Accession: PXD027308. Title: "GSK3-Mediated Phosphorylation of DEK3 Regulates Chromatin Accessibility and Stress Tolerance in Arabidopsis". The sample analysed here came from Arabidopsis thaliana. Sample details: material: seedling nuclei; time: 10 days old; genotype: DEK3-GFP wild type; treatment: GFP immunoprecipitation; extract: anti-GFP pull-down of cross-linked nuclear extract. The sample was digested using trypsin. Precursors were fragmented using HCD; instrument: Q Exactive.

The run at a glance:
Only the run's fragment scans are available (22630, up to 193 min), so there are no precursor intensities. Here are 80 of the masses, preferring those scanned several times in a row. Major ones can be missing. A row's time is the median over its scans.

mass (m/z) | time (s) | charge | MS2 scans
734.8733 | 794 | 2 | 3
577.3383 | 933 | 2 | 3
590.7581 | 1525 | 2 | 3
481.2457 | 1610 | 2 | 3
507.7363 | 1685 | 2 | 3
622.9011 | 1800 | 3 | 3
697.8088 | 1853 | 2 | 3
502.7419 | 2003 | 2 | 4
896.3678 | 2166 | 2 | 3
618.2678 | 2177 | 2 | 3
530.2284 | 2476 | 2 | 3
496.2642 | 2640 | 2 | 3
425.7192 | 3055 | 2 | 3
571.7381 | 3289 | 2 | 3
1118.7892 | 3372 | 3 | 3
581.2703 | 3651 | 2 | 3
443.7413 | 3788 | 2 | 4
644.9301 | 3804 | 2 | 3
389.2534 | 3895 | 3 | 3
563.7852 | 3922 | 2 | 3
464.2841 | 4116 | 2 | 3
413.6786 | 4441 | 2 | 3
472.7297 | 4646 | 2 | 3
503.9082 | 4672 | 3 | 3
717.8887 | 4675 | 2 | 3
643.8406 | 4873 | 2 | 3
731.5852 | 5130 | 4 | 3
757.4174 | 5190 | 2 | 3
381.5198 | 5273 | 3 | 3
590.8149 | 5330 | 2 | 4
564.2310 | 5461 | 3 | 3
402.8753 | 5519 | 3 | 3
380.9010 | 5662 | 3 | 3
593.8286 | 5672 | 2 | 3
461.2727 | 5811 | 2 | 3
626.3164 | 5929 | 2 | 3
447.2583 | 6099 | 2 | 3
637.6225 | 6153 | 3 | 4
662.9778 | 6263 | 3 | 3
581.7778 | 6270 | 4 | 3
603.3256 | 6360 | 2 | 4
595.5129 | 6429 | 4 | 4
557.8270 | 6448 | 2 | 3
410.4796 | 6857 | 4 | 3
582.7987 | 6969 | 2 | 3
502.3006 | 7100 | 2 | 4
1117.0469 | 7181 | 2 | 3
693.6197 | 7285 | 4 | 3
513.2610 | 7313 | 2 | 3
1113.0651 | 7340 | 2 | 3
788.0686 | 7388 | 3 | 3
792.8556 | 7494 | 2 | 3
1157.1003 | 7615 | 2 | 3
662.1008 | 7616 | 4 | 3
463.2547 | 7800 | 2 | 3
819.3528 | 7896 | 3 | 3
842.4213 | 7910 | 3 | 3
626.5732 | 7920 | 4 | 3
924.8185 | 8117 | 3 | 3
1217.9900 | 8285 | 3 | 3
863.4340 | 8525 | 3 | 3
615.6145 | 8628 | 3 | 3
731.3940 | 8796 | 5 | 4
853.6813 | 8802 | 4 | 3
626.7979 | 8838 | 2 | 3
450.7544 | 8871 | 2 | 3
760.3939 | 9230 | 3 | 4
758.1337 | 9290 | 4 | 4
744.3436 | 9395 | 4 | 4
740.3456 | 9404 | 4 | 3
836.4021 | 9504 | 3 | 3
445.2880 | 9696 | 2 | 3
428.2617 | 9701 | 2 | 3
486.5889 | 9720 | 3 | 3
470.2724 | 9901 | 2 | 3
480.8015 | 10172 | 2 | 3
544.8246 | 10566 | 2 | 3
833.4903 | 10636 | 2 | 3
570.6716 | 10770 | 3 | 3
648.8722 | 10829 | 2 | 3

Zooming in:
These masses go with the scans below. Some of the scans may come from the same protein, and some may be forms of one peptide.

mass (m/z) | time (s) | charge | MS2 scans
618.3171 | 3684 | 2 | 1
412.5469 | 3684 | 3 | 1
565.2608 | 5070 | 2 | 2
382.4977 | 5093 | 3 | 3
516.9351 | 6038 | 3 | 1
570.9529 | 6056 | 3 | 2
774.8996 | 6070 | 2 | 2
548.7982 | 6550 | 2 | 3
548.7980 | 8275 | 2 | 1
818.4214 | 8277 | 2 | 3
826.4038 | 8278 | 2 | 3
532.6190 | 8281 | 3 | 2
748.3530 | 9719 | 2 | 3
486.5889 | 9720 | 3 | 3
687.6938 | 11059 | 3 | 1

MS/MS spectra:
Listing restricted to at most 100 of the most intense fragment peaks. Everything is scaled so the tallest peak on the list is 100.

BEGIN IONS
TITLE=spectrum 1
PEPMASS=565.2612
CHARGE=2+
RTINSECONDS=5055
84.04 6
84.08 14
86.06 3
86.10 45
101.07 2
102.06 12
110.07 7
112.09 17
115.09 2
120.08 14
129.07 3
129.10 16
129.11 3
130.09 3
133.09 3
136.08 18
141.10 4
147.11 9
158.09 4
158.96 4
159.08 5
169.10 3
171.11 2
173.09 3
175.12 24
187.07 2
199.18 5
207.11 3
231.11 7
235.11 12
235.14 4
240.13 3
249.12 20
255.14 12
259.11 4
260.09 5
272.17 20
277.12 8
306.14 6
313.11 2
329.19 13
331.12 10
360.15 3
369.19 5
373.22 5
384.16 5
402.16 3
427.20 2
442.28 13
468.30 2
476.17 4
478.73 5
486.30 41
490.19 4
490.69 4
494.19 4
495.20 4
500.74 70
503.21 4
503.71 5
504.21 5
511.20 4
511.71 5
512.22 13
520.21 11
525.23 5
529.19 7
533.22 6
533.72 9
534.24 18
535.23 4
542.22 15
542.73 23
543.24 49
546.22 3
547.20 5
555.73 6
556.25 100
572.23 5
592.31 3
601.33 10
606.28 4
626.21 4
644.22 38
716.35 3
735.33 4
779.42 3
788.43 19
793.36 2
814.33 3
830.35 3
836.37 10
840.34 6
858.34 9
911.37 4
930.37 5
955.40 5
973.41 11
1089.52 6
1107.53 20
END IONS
Best hit: EFTEDLTPR plus a sodium ion in place of a proton (+21.982 Da), site not determined, probability 0.90
Protein: DEK domain-containing chromatin-associated protein 3 (DEK3, Q9SUA1)
Marked peaks:
m/z 175.12: y1
m/z 272.17: y2
m/z 373.22: y3
m/z 486.30: y4
m/z 601.33: y5
m/z 427.20: y7++
m/z 500.74: y8++
m/z 529.19: b4
m/z 644.22: b5
m/z 858.34: b7
m/z 955.40: b8
m/z 158.09: y1-NH3
m/z 255.14: y2-NH3
m/z 468.30: y4-H2O
m/z 235.14: y4-NH3++
m/z 735.33: y6-NH3
m/z 836.37: y7-NH3
m/z 259.11: b2-H2O
m/z 360.15: b3-H2O
m/z 626.21: b5-H2O
m/z 840.34: b7-H2O
m/z 102.06: a1
m/z 249.12: a2
m/z 830.35: a7
m/z 556.25: parent-H2O++
m/z 84.04: Imm-E-H2O
m/z 86.10: Imm-L/I
m/z 112.09: Imm-R-NH3
m/z 120.08: Imm-F
m/z 129.11: Imm-R

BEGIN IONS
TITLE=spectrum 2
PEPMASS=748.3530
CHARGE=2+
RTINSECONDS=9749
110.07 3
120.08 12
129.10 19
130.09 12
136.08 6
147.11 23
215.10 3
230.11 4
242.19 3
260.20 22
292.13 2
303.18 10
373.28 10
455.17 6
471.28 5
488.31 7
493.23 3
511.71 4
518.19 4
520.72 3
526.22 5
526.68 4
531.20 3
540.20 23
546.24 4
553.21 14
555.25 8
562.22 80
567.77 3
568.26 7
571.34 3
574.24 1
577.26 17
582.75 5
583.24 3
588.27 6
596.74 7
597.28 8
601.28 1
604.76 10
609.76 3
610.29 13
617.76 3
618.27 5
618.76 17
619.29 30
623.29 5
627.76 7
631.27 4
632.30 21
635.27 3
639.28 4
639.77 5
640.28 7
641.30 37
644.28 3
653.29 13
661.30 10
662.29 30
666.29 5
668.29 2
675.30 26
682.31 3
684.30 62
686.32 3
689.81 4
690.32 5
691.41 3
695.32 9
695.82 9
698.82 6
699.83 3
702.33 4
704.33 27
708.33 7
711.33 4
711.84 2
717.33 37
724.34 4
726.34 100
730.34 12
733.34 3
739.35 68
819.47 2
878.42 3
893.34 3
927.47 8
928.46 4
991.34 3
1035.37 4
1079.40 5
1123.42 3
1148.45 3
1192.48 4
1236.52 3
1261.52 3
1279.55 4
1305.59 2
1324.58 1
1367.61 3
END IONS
Best hit: VDFSTATFTDILK with a calcium ion in place of two protons (+37.947 Da) (unlocalised), probability 0.90
Protein: DEK domain-containing chromatin-associated protein 3 (DEK3, Q9SUA1)
Marked peaks:
m/z 147.11: y1
m/z 260.20: y2
m/z 373.28: y3
m/z 567.77: y10++
m/z 641.30: y11++
m/z 698.82: y12++
m/z 215.10: b2
m/z 1123.42: b10
m/z 1236.52: b11
m/z 129.10: y1-H2O
m/z 130.09: y1-NH3
m/z 242.19: y2-H2O
m/z 632.30: y11-H2O++
m/z 689.81: y12-H2O++
m/z 704.33: b7-H2O
m/z 739.35: parent-H2O++
m/z 120.08: Imm-F
m/z 690.32: y12-H2O++ M+1

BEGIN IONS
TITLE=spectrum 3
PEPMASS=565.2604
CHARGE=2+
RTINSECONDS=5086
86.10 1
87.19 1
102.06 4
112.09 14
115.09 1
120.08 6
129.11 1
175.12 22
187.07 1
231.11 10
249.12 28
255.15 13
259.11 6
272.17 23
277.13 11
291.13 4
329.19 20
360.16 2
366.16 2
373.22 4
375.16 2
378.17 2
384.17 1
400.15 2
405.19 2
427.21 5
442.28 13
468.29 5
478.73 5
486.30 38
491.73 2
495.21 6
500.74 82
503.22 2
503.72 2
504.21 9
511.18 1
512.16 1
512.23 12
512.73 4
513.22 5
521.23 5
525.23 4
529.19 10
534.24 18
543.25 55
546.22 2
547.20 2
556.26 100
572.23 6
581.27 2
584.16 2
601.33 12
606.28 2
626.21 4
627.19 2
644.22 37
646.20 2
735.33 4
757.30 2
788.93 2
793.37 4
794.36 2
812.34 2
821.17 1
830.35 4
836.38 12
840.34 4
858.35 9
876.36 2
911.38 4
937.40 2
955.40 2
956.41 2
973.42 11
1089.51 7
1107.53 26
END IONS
Best hit: not identified

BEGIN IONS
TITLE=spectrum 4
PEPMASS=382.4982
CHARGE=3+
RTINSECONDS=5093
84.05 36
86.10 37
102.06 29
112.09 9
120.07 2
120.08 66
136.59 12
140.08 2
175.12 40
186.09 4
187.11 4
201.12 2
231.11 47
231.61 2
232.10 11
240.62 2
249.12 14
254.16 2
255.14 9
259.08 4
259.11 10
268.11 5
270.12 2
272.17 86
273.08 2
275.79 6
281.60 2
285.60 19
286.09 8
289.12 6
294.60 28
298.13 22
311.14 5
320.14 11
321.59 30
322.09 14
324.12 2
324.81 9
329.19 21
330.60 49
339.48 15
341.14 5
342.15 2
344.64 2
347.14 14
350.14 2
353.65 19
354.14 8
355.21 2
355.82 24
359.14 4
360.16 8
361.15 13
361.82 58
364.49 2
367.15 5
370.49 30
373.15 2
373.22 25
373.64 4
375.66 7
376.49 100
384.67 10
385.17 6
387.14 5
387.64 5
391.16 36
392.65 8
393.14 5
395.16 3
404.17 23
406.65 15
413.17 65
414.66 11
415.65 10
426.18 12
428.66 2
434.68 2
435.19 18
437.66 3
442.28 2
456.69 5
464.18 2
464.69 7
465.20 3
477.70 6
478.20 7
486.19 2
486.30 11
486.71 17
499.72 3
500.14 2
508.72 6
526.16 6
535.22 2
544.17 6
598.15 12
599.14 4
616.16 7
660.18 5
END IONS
Compared with scan 1, the neutral mass is about 15.96 Da heavier. The peaks in common include that scan's y1, y2, y3 and y4. Shifted by that mass, divided by the ion's charge: scan 1's b5 to 660.18, y7++ to 435.19, y8++ to 508.72.
Best hit: EFTEDLTPR and a calcium ion in place of two protons (+37.947 Da), position not fixed by the fragments, probability 0.90
Protein: DEK domain-containing chromatin-associated protein 3 (DEK3, Q9SUA1)
Marked peaks:
m/z 175.12: y1
m/z 272.17: y2
m/z 136.59: y2++
m/z 373.22: y3
m/z 187.11: y3++
m/z 486.30: y4
m/z 320.14: y5++
m/z 435.19: y7++
m/z 508.72: y8++
m/z 339.48: y8+++
m/z 660.18: b5
m/z 254.16: y2-H2O
m/z 255.14: y2-NH3
m/z 355.21: y3-H2O
m/z 311.14: y5-H2O++
m/z 375.66: y6-H2O++
m/z 426.18: y7-H2O++
m/z 499.72: y8-H2O++
m/z 259.11: b2-H2O
m/z 360.16: b3-H2O
m/z 102.06: a1
m/z 249.12: a2
m/z 376.49: parent-H2O+++
m/z 84.05: Imm-E-H2O
m/z 86.10: Imm-L/I
m/z 112.09: Imm-R-NH3
m/z 120.08: Imm-F

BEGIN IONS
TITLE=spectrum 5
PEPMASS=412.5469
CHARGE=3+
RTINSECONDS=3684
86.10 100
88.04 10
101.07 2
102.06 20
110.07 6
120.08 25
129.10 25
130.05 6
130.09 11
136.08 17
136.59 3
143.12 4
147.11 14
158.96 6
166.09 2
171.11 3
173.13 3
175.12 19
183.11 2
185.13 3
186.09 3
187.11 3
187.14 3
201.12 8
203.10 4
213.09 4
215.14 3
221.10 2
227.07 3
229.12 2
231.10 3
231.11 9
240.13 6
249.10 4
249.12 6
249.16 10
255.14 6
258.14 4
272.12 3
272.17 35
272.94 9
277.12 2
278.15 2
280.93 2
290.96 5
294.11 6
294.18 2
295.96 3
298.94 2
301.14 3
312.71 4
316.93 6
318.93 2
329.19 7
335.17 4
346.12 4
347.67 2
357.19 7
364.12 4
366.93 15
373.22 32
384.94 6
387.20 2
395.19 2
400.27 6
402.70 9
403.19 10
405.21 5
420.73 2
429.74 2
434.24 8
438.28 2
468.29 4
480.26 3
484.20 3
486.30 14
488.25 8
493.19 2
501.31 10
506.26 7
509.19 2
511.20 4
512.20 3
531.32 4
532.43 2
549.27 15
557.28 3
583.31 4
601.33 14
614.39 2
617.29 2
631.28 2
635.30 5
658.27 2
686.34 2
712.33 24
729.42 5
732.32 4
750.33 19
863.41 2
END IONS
Relative to scan 4, the neutral mass is about 90.15 Da heavier. The peaks in common include scan 4's y1, y2, y2++, y3, y3++ and y4. Shifted by that mass: that scan's b5 to 750.33 (b6 here).
Best hit: KEFTEDLTPR, probability 0.99
Protein: DEK domain-containing chromatin-associated protein 3 (DEK3, Q9SUA1)
Marked peaks:
m/z 175.12: y1
m/z 272.17: y2
m/z 136.59: y2++
m/z 373.22: y3
m/z 187.11: y3++
m/z 486.30: y4
m/z 601.33: y5
m/z 258.14: b2
m/z 405.21: b3
m/z 506.26: b4
m/z 635.30: b5
m/z 750.33: b6
m/z 863.41: b7
m/z 255.14: y2-NH3
m/z 468.29: y4-H2O
m/z 583.31: y5-H2O
m/z 240.13: b2-H2O
m/z 387.20: b3-H2O
m/z 488.25: b4-H2O
m/z 617.29: b5-H2O
m/z 732.32: b6-H2O
m/z 187.14: internal LT-CO
m/z 201.12: internal DL-CO
m/z 203.10: internal TE-CO
m/z 213.09: internal TE-H2O
m/z 215.14: internal LT
m/z 229.12: internal DL
m/z 231.10: internal TE
m/z 249.12: internal FT
m/z 277.12: internal EF
m/z 346.12: internal TED
m/z 493.19: internal FTED
m/z 86.10: Imm-L/I
m/z 88.04: Imm-D
m/z 102.06: Imm-E
m/z 120.08: Imm-F

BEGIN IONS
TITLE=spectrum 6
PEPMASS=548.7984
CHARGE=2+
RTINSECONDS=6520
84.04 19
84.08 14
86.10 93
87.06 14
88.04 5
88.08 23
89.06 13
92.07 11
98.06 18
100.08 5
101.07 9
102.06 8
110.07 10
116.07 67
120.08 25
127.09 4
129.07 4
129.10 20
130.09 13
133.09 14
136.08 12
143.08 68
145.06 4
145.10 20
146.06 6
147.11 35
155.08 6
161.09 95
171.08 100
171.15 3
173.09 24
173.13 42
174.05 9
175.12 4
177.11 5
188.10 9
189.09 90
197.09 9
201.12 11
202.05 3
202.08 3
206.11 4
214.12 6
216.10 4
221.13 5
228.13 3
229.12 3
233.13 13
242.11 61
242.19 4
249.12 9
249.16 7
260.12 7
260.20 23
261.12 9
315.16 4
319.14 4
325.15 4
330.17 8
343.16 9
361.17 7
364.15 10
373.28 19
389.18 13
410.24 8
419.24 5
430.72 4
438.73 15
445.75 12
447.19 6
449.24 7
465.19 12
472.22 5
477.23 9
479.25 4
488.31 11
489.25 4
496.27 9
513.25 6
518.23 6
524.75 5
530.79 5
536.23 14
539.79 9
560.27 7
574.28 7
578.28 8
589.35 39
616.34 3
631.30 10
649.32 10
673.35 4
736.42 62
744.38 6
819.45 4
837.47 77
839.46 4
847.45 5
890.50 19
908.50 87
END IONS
Against scan 2, this peptide measures about 399.11 Da lighter. Shared peaks include that scan's y1, y2 and y3.
Best hit: STATFTDILK, probability 0.99
Protein: DEK domain-containing chromatin-associated protein 3 (DEK3, Q9SUA1)
Marked peaks:
m/z 147.11: y1
m/z 260.20: y2
m/z 373.28: y3
m/z 589.35: y5
m/z 736.42: y6
m/z 837.47: y7
m/z 419.24: y7++
m/z 908.50: y8
m/z 189.09: b2
m/z 260.12: b3
m/z 361.17: b4
m/z 129.10: y1-H2O
m/z 130.09: y1-NH3
m/z 242.19: y2-H2O
m/z 410.24: y7-H2O++
m/z 890.50: y8-H2O
m/z 445.75: y8-H2O++
m/z 496.27: y9-H2O++
m/z 171.08: b2-H2O
m/z 242.11: b3-H2O
m/z 343.16: b4-H2O
m/z 161.09: a2
m/z 539.79: parent-H2O++
m/z 145.10: internal TA-CO
m/z 155.08: internal TA-H2O
m/z 173.09: internal TA
m/z 201.12: internal DI-CO
m/z 221.13: internal TF-CO
m/z 229.12: internal DI
m/z 249.12: internal TF
m/z 330.17: internal TDI
m/z 364.15: internal FTD
m/z 465.19: internal TFTD
m/z 477.23: internal FTDI
m/z 84.08: Imm-K-NH3
m/z 86.10: Imm-L/I
m/z 88.04: Imm-D
m/z 120.08: Imm-F

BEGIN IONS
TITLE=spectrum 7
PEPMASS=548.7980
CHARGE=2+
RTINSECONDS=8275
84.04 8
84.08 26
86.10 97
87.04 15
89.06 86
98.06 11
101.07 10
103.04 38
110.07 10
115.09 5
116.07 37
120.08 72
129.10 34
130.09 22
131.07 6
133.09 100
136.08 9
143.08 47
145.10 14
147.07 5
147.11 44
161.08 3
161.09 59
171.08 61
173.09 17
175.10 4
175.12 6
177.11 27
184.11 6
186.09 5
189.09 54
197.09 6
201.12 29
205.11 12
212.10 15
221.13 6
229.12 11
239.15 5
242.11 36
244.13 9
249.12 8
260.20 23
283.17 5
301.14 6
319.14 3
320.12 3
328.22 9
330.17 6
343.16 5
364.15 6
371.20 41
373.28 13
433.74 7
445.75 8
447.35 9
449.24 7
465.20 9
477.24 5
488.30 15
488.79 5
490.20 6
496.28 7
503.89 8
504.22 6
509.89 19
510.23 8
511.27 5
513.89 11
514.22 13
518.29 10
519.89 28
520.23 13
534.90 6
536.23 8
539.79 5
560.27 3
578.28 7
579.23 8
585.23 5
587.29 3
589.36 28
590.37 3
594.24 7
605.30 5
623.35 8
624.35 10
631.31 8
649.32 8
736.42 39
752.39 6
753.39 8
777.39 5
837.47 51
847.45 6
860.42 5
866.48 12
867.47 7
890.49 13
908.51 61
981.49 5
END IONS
Same precursor as scan 6, but 29 min later. The peaks in common include scan 6's b2, y1, y2, y3, y5, y6, y7 and y8.
Best hit: STATFTDILK, probability 0.99
Protein: DEK domain-containing chromatin-associated protein 3 (DEK3, Q9SUA1)
Marked peaks:
m/z 147.11: y1
m/z 260.20: y2
m/z 373.28: y3
m/z 488.30: y4
m/z 589.36: y5
m/z 736.42: y6
m/z 837.47: y7
m/z 908.51: y8
m/z 189.09: b2
m/z 129.10: y1-H2O
m/z 130.09: y1-NH3
m/z 890.49: y8-H2O
m/z 445.75: y8-H2O++
m/z 496.28: y9-H2O++
m/z 171.08: b2-H2O
m/z 242.11: b3-H2O
m/z 343.16: b4-H2O
m/z 161.09: a2
m/z 539.79: parent-H2O++
m/z 145.10: internal TA-CO
m/z 173.09: internal TA
m/z 201.12: internal DI-CO
m/z 221.13: internal TF-CO
m/z 229.12: internal DI
m/z 249.12: internal TF
m/z 330.17: internal TDI
m/z 364.15: internal FTD
m/z 465.20: internal TFTD
m/z 477.24: internal FTDI
m/z 84.08: Imm-K-NH3
m/z 86.10: Imm-L/I
m/z 120.08: Imm-F

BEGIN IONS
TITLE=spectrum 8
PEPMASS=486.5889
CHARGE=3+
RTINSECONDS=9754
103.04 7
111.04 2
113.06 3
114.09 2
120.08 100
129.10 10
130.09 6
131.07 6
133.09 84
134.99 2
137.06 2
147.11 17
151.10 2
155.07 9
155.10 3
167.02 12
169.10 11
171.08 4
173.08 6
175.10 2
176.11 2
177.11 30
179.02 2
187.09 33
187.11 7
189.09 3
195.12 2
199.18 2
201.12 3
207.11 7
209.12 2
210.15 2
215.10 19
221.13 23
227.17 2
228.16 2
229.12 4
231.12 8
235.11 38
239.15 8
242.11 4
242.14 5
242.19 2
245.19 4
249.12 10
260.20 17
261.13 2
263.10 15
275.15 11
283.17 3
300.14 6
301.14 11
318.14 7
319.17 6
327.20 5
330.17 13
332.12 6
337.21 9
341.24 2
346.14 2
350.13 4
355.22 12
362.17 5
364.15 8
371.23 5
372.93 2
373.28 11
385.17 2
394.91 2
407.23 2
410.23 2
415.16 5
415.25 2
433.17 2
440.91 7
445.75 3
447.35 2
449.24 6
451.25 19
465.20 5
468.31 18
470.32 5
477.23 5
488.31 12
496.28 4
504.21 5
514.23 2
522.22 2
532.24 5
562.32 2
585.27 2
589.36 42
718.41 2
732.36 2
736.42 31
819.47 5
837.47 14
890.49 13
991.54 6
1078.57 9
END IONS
Relative to scan 2, the neutral mass is about 37.95 Da lighter. Shared peaks include that scan's b2, y1, y2 and y3.
Best hit: VDFSTATFTDILK, probability 0.99
Protein: DEK domain-containing chromatin-associated protein 3 (DEK3, Q9SUA1)
Marked peaks:
m/z 147.11: y1
m/z 260.20: y2
m/z 373.28: y3
m/z 488.31: y4
m/z 589.36: y5
m/z 736.42: y6
m/z 837.47: y7
m/z 215.10: b2
m/z 362.17: b3
m/z 129.10: y1-H2O
m/z 130.09: y1-NH3
m/z 242.19: y2-H2O
m/z 718.41: y6-H2O
m/z 410.23: y7-H2O++
m/z 890.49: y8-H2O
m/z 445.75: y8-H2O++
m/z 991.54: y9-H2O
m/z 496.28: y9-H2O++
m/z 1078.57: y10-H2O
m/z 532.24: b5-H2O
m/z 187.11: a2
m/z 330.17: internal TDI
m/z 332.12: internal DFS-H2O
m/z 346.14: internal FTD-H2O
m/z 350.13: internal DFS
m/z 364.15: internal FTD
m/z 465.20: internal TFTD
m/z 477.23: internal FTDI
m/z 120.08: Imm-F

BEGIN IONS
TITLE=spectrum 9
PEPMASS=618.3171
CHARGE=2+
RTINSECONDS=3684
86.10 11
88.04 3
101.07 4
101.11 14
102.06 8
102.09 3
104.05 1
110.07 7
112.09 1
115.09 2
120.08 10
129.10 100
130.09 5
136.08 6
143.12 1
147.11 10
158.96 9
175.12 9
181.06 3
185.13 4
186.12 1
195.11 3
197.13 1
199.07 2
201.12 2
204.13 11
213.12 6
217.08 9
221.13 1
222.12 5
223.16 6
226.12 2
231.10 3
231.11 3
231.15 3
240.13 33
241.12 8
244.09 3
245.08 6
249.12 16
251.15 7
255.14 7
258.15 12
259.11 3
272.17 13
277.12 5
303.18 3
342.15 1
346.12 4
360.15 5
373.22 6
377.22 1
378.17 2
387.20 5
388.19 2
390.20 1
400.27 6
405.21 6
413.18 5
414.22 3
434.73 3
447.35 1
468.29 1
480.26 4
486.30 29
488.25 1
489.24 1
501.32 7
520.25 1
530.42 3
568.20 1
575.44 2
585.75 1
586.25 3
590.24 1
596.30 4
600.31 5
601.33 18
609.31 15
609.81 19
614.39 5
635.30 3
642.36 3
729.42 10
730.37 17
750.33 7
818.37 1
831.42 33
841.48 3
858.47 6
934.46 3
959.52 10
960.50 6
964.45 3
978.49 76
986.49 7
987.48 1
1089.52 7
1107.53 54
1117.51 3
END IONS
Same neutral mass as scan 5, in a different charge state and at about the same time. The peaks in common include scan 5's b3, b5, b6, y1, y2, y3, y4 and y5.
Best hit: KEFTEDLTPR, probability 0.99
Protein: DEK domain-containing chromatin-associated protein 3 (DEK3, Q9SUA1)
Marked peaks:
m/z 175.12: y1
m/z 272.17: y2
m/z 373.22: y3
m/z 486.30: y4
m/z 601.33: y5
m/z 730.37: y6
m/z 831.42: y7
m/z 978.49: y8
m/z 1107.53: y9
m/z 258.15: b2
m/z 405.21: b3
m/z 635.30: b5
m/z 750.33: b6
m/z 255.14: y2-NH3
m/z 468.29: y4-H2O
m/z 1089.52: y9-H2O
m/z 240.13: b2-H2O
m/z 241.12: b2-NH3
m/z 387.20: b3-H2O
m/z 488.25: b4-H2O
m/z 101.11: a1
m/z 377.22: a3
m/z 609.31: parent-H2O++
m/z 609.81: parent-NH3++
m/z 217.08: internal ED-CO
m/z 221.13: internal FT-CO
m/z 231.10: internal TE
m/z 231.11: internal FT-H2O
m/z 245.08: internal ED
m/z 249.12: internal FT
m/z 259.11: internal EF-H2O
m/z 277.12: internal EF
m/z 346.12: internal TED
m/z 360.15: internal EFT-H2O
m/z 378.17: internal EFT
m/z 86.10: Imm-L/I
m/z 88.04: Imm-D
m/z 102.06: Imm-E
m/z 112.09: Imm-R-NH3
m/z 120.08: Imm-F

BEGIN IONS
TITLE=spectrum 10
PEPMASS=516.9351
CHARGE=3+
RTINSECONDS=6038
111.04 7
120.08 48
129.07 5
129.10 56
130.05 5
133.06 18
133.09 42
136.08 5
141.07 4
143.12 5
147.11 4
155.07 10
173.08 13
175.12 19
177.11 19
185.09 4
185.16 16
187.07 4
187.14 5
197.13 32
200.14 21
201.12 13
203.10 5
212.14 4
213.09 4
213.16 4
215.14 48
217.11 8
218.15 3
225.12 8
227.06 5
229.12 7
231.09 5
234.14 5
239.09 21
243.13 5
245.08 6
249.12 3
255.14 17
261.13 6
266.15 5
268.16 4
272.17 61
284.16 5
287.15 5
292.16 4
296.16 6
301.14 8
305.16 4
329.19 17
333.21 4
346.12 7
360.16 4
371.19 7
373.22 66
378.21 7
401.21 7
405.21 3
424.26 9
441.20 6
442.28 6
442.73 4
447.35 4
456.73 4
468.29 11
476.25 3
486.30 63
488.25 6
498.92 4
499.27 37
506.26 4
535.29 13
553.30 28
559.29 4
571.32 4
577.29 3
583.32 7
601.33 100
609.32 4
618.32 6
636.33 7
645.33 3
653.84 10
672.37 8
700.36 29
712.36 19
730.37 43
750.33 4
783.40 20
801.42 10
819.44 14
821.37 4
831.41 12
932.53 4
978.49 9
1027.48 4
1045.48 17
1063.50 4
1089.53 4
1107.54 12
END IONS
Relative to scan 9, the neutral mass is about 313.16 Da heavier. Shared peaks include that scan's y2, y3, y4, y5, y6, y7, y8 and y9. Moved by the same mass: scan 9's b6 to 1063.50 (b9 here).
Best hit: ELAKEFTEDLTPR, probability 0.99
Protein: DEK domain-containing chromatin-associated protein 3 (DEK3, Q9SUA1)
Marked peaks:
m/z 175.12: y1
m/z 272.17: y2
m/z 373.22: y3
m/z 486.30: y4
m/z 601.33: y5
m/z 730.37: y6
m/z 831.41: y7
m/z 978.49: y8
m/z 1107.54: y9
m/z 618.32: y10++
m/z 653.84: y11++
m/z 243.13: b2
m/z 1063.50: b9
m/z 255.14: y2-NH3
m/z 468.29: y4-H2O
m/z 583.32: y5-H2O
m/z 292.16: y5-H2O++
m/z 712.36: y6-H2O
m/z 1089.53: y9-H2O
m/z 225.12: b2-H2O
m/z 296.16: b3-H2O
m/z 424.26: b4-H2O
m/z 553.30: b5-H2O
m/z 700.36: b6-H2O
m/z 801.42: b7-H2O
m/z 401.21: b7-H2O++
m/z 1045.48: b9-H2O
m/z 215.14: a2
m/z 200.14: internal AK
m/z 201.12: internal DL-CO
m/z 227.06: internal ED-H2O
m/z 229.12: internal DL
m/z 245.08: internal ED
m/z 249.12: internal FT
m/z 346.12: internal TED
m/z 405.21: internal KEF
m/z 476.25: internal AKEF
m/z 506.26: internal KEFT
m/z 120.08: Imm-F

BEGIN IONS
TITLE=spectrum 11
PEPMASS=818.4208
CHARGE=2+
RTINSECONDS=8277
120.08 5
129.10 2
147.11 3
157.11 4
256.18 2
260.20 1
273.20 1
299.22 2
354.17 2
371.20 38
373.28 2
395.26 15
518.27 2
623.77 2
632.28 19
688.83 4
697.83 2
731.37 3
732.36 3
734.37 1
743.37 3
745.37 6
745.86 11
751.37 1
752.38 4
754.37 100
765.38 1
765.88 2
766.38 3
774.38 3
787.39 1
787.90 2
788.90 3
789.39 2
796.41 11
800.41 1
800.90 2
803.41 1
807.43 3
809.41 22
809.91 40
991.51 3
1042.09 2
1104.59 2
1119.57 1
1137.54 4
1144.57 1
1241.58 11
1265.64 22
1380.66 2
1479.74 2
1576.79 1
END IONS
Against scan 8, the neutral mass is about 178.08 Da heavier. Recurring here: scan 8's y1, y2 and y3.
Best hit: RVDFSTATFTDILK + a sodium ion in place of a proton (+21.982 Da) (site open), probability 0.90
Protein: DEK domain-containing chromatin-associated protein 3 (DEK3, Q9SUA1)
Marked peaks:
m/z 147.11: y1
m/z 260.20: y2
m/z 373.28: y3
m/z 1265.64: y11
m/z 1380.66: y12
m/z 1479.74: y13
m/z 256.18: b2
m/z 371.20: b3
m/z 518.27: b4
m/z 632.28: b11++
m/z 688.83: b12++
m/z 745.37: b13++
m/z 129.10: y1-H2O
m/z 731.37: y13-H2O++
m/z 354.17: b3-NH3
m/z 623.77: b11-NH3++
m/z 809.41: parent-H2O++
m/z 809.91: parent-NH3++
m/z 120.08: Imm-F

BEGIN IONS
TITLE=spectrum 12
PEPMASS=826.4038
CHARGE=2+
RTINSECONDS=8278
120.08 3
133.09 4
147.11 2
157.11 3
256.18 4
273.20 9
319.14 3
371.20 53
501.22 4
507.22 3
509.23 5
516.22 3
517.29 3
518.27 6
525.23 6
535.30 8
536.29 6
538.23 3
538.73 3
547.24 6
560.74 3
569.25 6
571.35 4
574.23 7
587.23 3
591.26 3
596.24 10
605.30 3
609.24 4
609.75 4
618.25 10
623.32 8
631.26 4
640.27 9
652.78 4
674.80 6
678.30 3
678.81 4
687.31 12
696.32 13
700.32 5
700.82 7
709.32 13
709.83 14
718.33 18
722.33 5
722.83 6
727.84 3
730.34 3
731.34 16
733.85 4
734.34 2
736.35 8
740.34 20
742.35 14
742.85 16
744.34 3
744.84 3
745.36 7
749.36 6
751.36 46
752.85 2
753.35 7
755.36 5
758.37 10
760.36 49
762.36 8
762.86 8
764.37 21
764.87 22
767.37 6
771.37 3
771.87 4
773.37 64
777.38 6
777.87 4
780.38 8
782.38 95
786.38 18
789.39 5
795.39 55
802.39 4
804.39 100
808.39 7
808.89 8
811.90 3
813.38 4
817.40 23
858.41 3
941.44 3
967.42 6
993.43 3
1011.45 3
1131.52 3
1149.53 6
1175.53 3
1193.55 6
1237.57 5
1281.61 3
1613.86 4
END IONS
Against scan 11, this peptide measures about 15.97 Da heavier. Shared peaks include scan 11's b2, b3, b4 and y1. Shifted by that mass, divided by the ion's charge: scan 11's b11++ to 640.27, b13++ to 753.35, y11 to 1281.61.
Best hit: RVDFSTATFTDILK and a calcium ion in place of two protons (+37.947 Da), position not fixed by the fragments, probability 0.90
Protein: DEK domain-containing chromatin-associated protein 3 (DEK3, Q9SUA1)
Marked peaks:
m/z 147.11: y1
m/z 1281.61: y11
m/z 256.18: b2
m/z 371.20: b3
m/z 518.27: b4
m/z 605.30: b5
m/z 640.27: b11++
m/z 753.35: b13++
m/z 509.23: y4-NH3
m/z 760.36: b7-NH3
m/z 631.26: b11-H2O++
m/z 744.34: b13-H2O++
m/z 744.84: b13-NH3++
m/z 817.40: parent-H2O++
m/z 120.08: Imm-F

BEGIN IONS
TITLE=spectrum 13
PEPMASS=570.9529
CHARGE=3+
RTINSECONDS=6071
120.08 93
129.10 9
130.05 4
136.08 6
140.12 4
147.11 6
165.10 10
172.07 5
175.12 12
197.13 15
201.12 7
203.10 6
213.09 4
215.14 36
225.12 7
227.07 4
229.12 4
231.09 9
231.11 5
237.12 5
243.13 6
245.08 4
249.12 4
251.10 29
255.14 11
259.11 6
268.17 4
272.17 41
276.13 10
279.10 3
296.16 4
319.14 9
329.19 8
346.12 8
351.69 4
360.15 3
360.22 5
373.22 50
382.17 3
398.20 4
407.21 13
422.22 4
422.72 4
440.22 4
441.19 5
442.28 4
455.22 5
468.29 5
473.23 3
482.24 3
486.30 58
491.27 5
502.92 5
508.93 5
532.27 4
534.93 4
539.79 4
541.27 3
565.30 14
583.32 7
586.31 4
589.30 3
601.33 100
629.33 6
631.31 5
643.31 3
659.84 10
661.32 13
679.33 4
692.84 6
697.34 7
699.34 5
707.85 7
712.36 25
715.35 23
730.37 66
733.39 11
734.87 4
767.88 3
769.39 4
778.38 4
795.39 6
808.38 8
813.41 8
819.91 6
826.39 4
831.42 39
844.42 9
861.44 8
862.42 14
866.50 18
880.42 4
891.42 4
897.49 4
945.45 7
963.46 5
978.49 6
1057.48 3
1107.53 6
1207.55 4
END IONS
Against scan 10, the neutral mass is about 162.05 Da heavier. Shared peaks include scan 10's y2, y3, y4, y5, y6, y7, y8 and y9. Shifted by that mass, divided by the ion's charge: scan 10's y10++ to 699.34.
Best hit: ELAK[Hex]EFTEDLTPR, probability 0.90
Protein: DEK domain-containing chromatin-associated protein 3 (DEK3, Q9SUA1)
Marked peaks:
m/z 175.12: y1
m/z 272.17: y2
m/z 373.22: y3
m/z 486.30: y4
m/z 601.33: y5
m/z 730.37: y6
m/z 831.42: y7
m/z 978.49: y8
m/z 1107.53: y9
m/z 699.34: y10++
m/z 243.13: b2
m/z 880.42: b6
m/z 255.14: y2-NH3
m/z 468.29: y4-H2O
m/z 583.32: y5-H2O
m/z 712.36: y6-H2O
m/z 813.41: y7-H2O
m/z 407.21: y7-H2O++
m/z 225.12: b2-H2O
m/z 296.16: b3-H2O
m/z 586.31: b4-H2O
m/z 715.35: b5-H2O
m/z 862.42: b6-H2O
m/z 963.46: b7-H2O
m/z 482.24: b7-H2O++
m/z 215.14: a2
m/z 201.12: internal DL-CO
m/z 227.07: internal ED-H2O
m/z 229.12: internal DL
m/z 231.11: internal FT-H2O
m/z 245.08: internal ED
m/z 249.12: internal FT
m/z 346.12: internal TED
m/z 120.08: Imm-F

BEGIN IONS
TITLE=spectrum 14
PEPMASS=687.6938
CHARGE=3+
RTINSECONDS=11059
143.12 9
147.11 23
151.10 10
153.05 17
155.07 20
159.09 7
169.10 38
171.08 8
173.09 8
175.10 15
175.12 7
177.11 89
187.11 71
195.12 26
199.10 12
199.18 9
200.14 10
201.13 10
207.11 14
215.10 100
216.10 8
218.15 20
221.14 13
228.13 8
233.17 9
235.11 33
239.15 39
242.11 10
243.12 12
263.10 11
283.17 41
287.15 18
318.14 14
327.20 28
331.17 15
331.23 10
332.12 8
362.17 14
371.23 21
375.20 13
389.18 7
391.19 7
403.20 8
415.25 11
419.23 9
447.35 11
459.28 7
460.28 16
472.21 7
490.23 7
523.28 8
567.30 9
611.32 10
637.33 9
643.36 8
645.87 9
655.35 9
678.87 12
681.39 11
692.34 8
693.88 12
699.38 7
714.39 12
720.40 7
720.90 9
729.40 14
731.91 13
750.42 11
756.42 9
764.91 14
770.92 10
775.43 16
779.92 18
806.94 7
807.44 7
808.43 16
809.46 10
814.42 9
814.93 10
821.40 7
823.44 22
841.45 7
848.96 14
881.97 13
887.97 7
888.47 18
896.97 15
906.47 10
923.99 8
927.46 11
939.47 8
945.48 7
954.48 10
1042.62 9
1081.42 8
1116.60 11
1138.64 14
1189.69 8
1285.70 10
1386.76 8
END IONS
Relative to scan 8, the neutral mass is about 603.31 Da heavier. Recurring here: that scan's b2, b3 and y1.
Best hit: VDFSTATFTDILK[Hex]ELAK, probability 0.70
Protein: DEK domain-containing chromatin-associated protein 3 (DEK3, Q9SUA1), if the peptide is right
Marked peaks:
m/z 147.11: y1
m/z 218.15: y2
m/z 331.23: y3
m/z 460.28: y4
m/z 750.42: y5
m/z 720.90: y11++
m/z 756.42: y12++
m/z 806.94: y13++
m/z 567.30: y14+++
m/z 923.99: y15++
m/z 215.10: b2
m/z 362.17: b3
m/z 200.14: y2-H2O
m/z 201.13: y2-NH3
m/z 841.45: y14-H2O++
m/z 187.11: a2
m/z 807.44: y13++ M+1

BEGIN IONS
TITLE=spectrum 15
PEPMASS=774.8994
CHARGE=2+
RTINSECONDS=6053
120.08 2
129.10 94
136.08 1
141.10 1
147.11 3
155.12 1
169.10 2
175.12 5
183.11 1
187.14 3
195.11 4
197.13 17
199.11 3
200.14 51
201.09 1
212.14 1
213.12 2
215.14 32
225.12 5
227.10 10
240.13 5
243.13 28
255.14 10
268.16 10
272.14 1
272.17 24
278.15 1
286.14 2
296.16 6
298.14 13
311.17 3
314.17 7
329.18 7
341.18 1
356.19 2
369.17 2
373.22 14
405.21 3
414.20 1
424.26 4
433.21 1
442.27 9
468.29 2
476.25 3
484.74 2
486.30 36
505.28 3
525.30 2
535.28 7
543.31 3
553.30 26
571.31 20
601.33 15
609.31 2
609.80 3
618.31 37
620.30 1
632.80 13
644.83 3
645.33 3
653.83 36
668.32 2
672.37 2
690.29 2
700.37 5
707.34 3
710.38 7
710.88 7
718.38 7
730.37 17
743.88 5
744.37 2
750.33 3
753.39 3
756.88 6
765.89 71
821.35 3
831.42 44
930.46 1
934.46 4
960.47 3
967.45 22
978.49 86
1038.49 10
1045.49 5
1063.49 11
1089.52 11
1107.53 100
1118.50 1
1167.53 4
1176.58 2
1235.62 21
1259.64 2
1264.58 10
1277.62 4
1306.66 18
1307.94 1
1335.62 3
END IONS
Same neutral mass as scan 10, at another charge and at about the same time. The peaks in common include scan 10's y4, y5, y6, y7, y8, y9, y10++ and y11++.
Best hit: ELAKEFTEDLTPR, probability 0.99
Protein: DEK domain-containing chromatin-associated protein 3 (DEK3, Q9SUA1)
Marked peaks:
m/z 175.12: y1
m/z 272.17: y2
m/z 373.22: y3
m/z 486.30: y4
m/z 601.33: y5
m/z 730.37: y6
m/z 831.42: y7
m/z 978.49: y8
m/z 1107.53: y9
m/z 1235.62: y10
m/z 618.31: y10++
m/z 1306.66: y11
m/z 653.83: y11++
m/z 710.38: y12++
m/z 243.13: b2
m/z 314.17: b3
m/z 442.27: b4
m/z 571.31: b5
m/z 718.38: b6
m/z 1063.49: b9
m/z 1176.58: b10
m/z 1277.62: b11
m/z 255.14: y2-NH3
m/z 356.19: y3-NH3
m/z 468.29: y4-H2O
m/z 960.47: y8-H2O
m/z 1089.52: y9-H2O
m/z 609.31: y10-H2O++
m/z 609.80: y10-NH3++
m/z 644.83: y11-H2O++
m/z 645.33: y11-NH3++
m/z 225.12: b2-H2O
m/z 296.16: b3-H2O
m/z 424.26: b4-H2O
m/z 553.30: b5-H2O
m/z 700.37: b6-H2O
m/z 930.46: b8-H2O
m/z 1045.49: b9-H2O
m/z 215.14: a2
m/z 543.31: a5
m/z 765.89: parent-H2O++
m/z 199.11: internal TP
m/z 200.14: internal AK
m/z 311.17: internal AKE-H2O
m/z 329.18: internal AKE
m/z 405.21: internal KEF
m/z 476.25: internal AKEF
m/z 120.08: Imm-F
m/z 710.88: y12++ M+1

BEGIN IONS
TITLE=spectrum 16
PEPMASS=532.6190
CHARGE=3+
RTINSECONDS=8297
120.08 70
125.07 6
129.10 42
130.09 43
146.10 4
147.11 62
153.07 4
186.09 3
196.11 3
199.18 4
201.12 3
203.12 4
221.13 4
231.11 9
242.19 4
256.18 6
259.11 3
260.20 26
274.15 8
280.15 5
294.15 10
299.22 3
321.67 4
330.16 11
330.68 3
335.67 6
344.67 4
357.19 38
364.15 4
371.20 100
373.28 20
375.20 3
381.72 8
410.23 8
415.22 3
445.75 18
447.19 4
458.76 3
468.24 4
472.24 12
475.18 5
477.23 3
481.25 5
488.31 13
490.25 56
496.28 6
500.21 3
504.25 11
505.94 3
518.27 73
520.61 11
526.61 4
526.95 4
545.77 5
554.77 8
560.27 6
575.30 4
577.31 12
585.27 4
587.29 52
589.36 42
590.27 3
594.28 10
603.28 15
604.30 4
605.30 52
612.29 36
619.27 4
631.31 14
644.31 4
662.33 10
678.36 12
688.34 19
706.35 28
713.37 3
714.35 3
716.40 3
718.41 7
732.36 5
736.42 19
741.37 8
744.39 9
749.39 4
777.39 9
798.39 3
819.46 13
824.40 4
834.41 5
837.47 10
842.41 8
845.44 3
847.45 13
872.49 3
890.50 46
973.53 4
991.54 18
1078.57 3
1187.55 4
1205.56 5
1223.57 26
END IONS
Against scan 11, the neutral mass is about 39.99 Da lighter. Shared peaks include that scan's b2, b3, b4, y1, y2 and y3. Moved by the same mass, divided by the ion's charge: scan 11's b11++ to 612.29.
Best hit: RVDFSTAT[Dehydrated]FTDILK, probability 0.90
Protein: DEK domain-containing chromatin-associated protein 3 (DEK3, Q9SUA1)
Marked peaks:
m/z 147.11: y1
m/z 260.20: y2
m/z 373.28: y3
m/z 488.31: y4
m/z 589.36: y5
m/z 736.42: y6
m/z 819.46: y7
m/z 410.23: y7++
m/z 890.50: y8
m/z 445.75: y8++
m/z 991.54: y9
m/z 496.28: y9++
m/z 1078.57: y10
m/z 256.18: b2
m/z 371.20: b3
m/z 518.27: b4
m/z 605.30: b5
m/z 706.35: b6
m/z 777.39: b7
m/z 504.25: b9++
m/z 554.77: b10++
m/z 1223.57: b11
m/z 612.29: b11++
m/z 129.10: y1-H2O
m/z 130.09: y1-NH3
m/z 242.19: y2-H2O
m/z 718.41: y6-H2O
m/z 872.49: y8-H2O
m/z 973.53: y9-H2O
m/z 662.33: y12-NH3++
m/z 120.08: b2-NH3++
m/z 587.29: b5-H2O
m/z 294.15: b5-H2O++
m/z 688.34: b6-H2O
m/z 344.67: b6-H2O++
m/z 842.41: b8-H2O
m/z 545.77: b10-H2O++
m/z 1205.56: b11-H2O
m/z 603.28: b11-H2O++
m/z 577.31: a5
m/z 678.36: a6
m/z 749.39: a7
m/z 526.61: parent-H2O+++
m/z 203.12: internal T[Dehydrated]F-CO
m/z 231.11: internal T[Dehydrated]F
m/z 330.16: internal TDI
m/z 364.15: internal FTD
m/z 447.19: internal T[Dehydrated]FTD
m/z 477.23: internal FTDI
m/z 526.95: parent-H2O+++ M+1

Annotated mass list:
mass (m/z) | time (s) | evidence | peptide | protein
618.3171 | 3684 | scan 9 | KEFTEDLTPR | DEK3
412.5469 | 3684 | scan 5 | KEFTEDLTPR | DEK3
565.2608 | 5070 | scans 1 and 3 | EFTEDLTPR plus a sodium ion in place of a proton (+21.982 Da), site not determined | DEK3
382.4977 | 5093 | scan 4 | EFTEDLTPR with a calcium ion in place of two protons (+37.947 Da) (unlocalised) | DEK3
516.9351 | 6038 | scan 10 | ELAKEFTEDLTPR | DEK3
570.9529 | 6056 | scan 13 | ELAK[Hex]EFTEDLTPR | DEK3
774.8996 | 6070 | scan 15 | ELAKEFTEDLTPR | DEK3
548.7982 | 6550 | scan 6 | STATFTDILK | DEK3
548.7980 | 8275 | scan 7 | STATFTDILK | DEK3
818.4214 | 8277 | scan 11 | RVDFSTATFTDILK + a sodium ion in place of a proton (+21.982 Da) (site open) | DEK3
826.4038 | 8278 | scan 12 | RVDFSTATFTDILK plus a calcium ion in place of two protons (+37.947 Da), site not determined | DEK3
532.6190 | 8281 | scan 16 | RVDFSTAT[Dehydrated]FTDILK | DEK3
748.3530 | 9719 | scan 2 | VDFSTATFTDILK and a calcium ion in place of two protons (+37.947 Da), position not fixed by the fragments | DEK3
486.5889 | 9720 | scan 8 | VDFSTATFTDILK | DEK3
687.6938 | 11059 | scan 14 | VDFSTATFTDILK[Hex]ELAK (uncertain) | DEK3, if the peptide is right

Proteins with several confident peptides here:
- Scans 1, 2, 4, 5, 6, 7, 8, 9, 10, 11, 12, 13, 15 and 16: 6 peptides of DEK domain-containing chromatin-associated protein 3 (DEK3, Q9SUA1). These scans cover residues 692-718 of its 763 residues. Scan 14 may belong here too.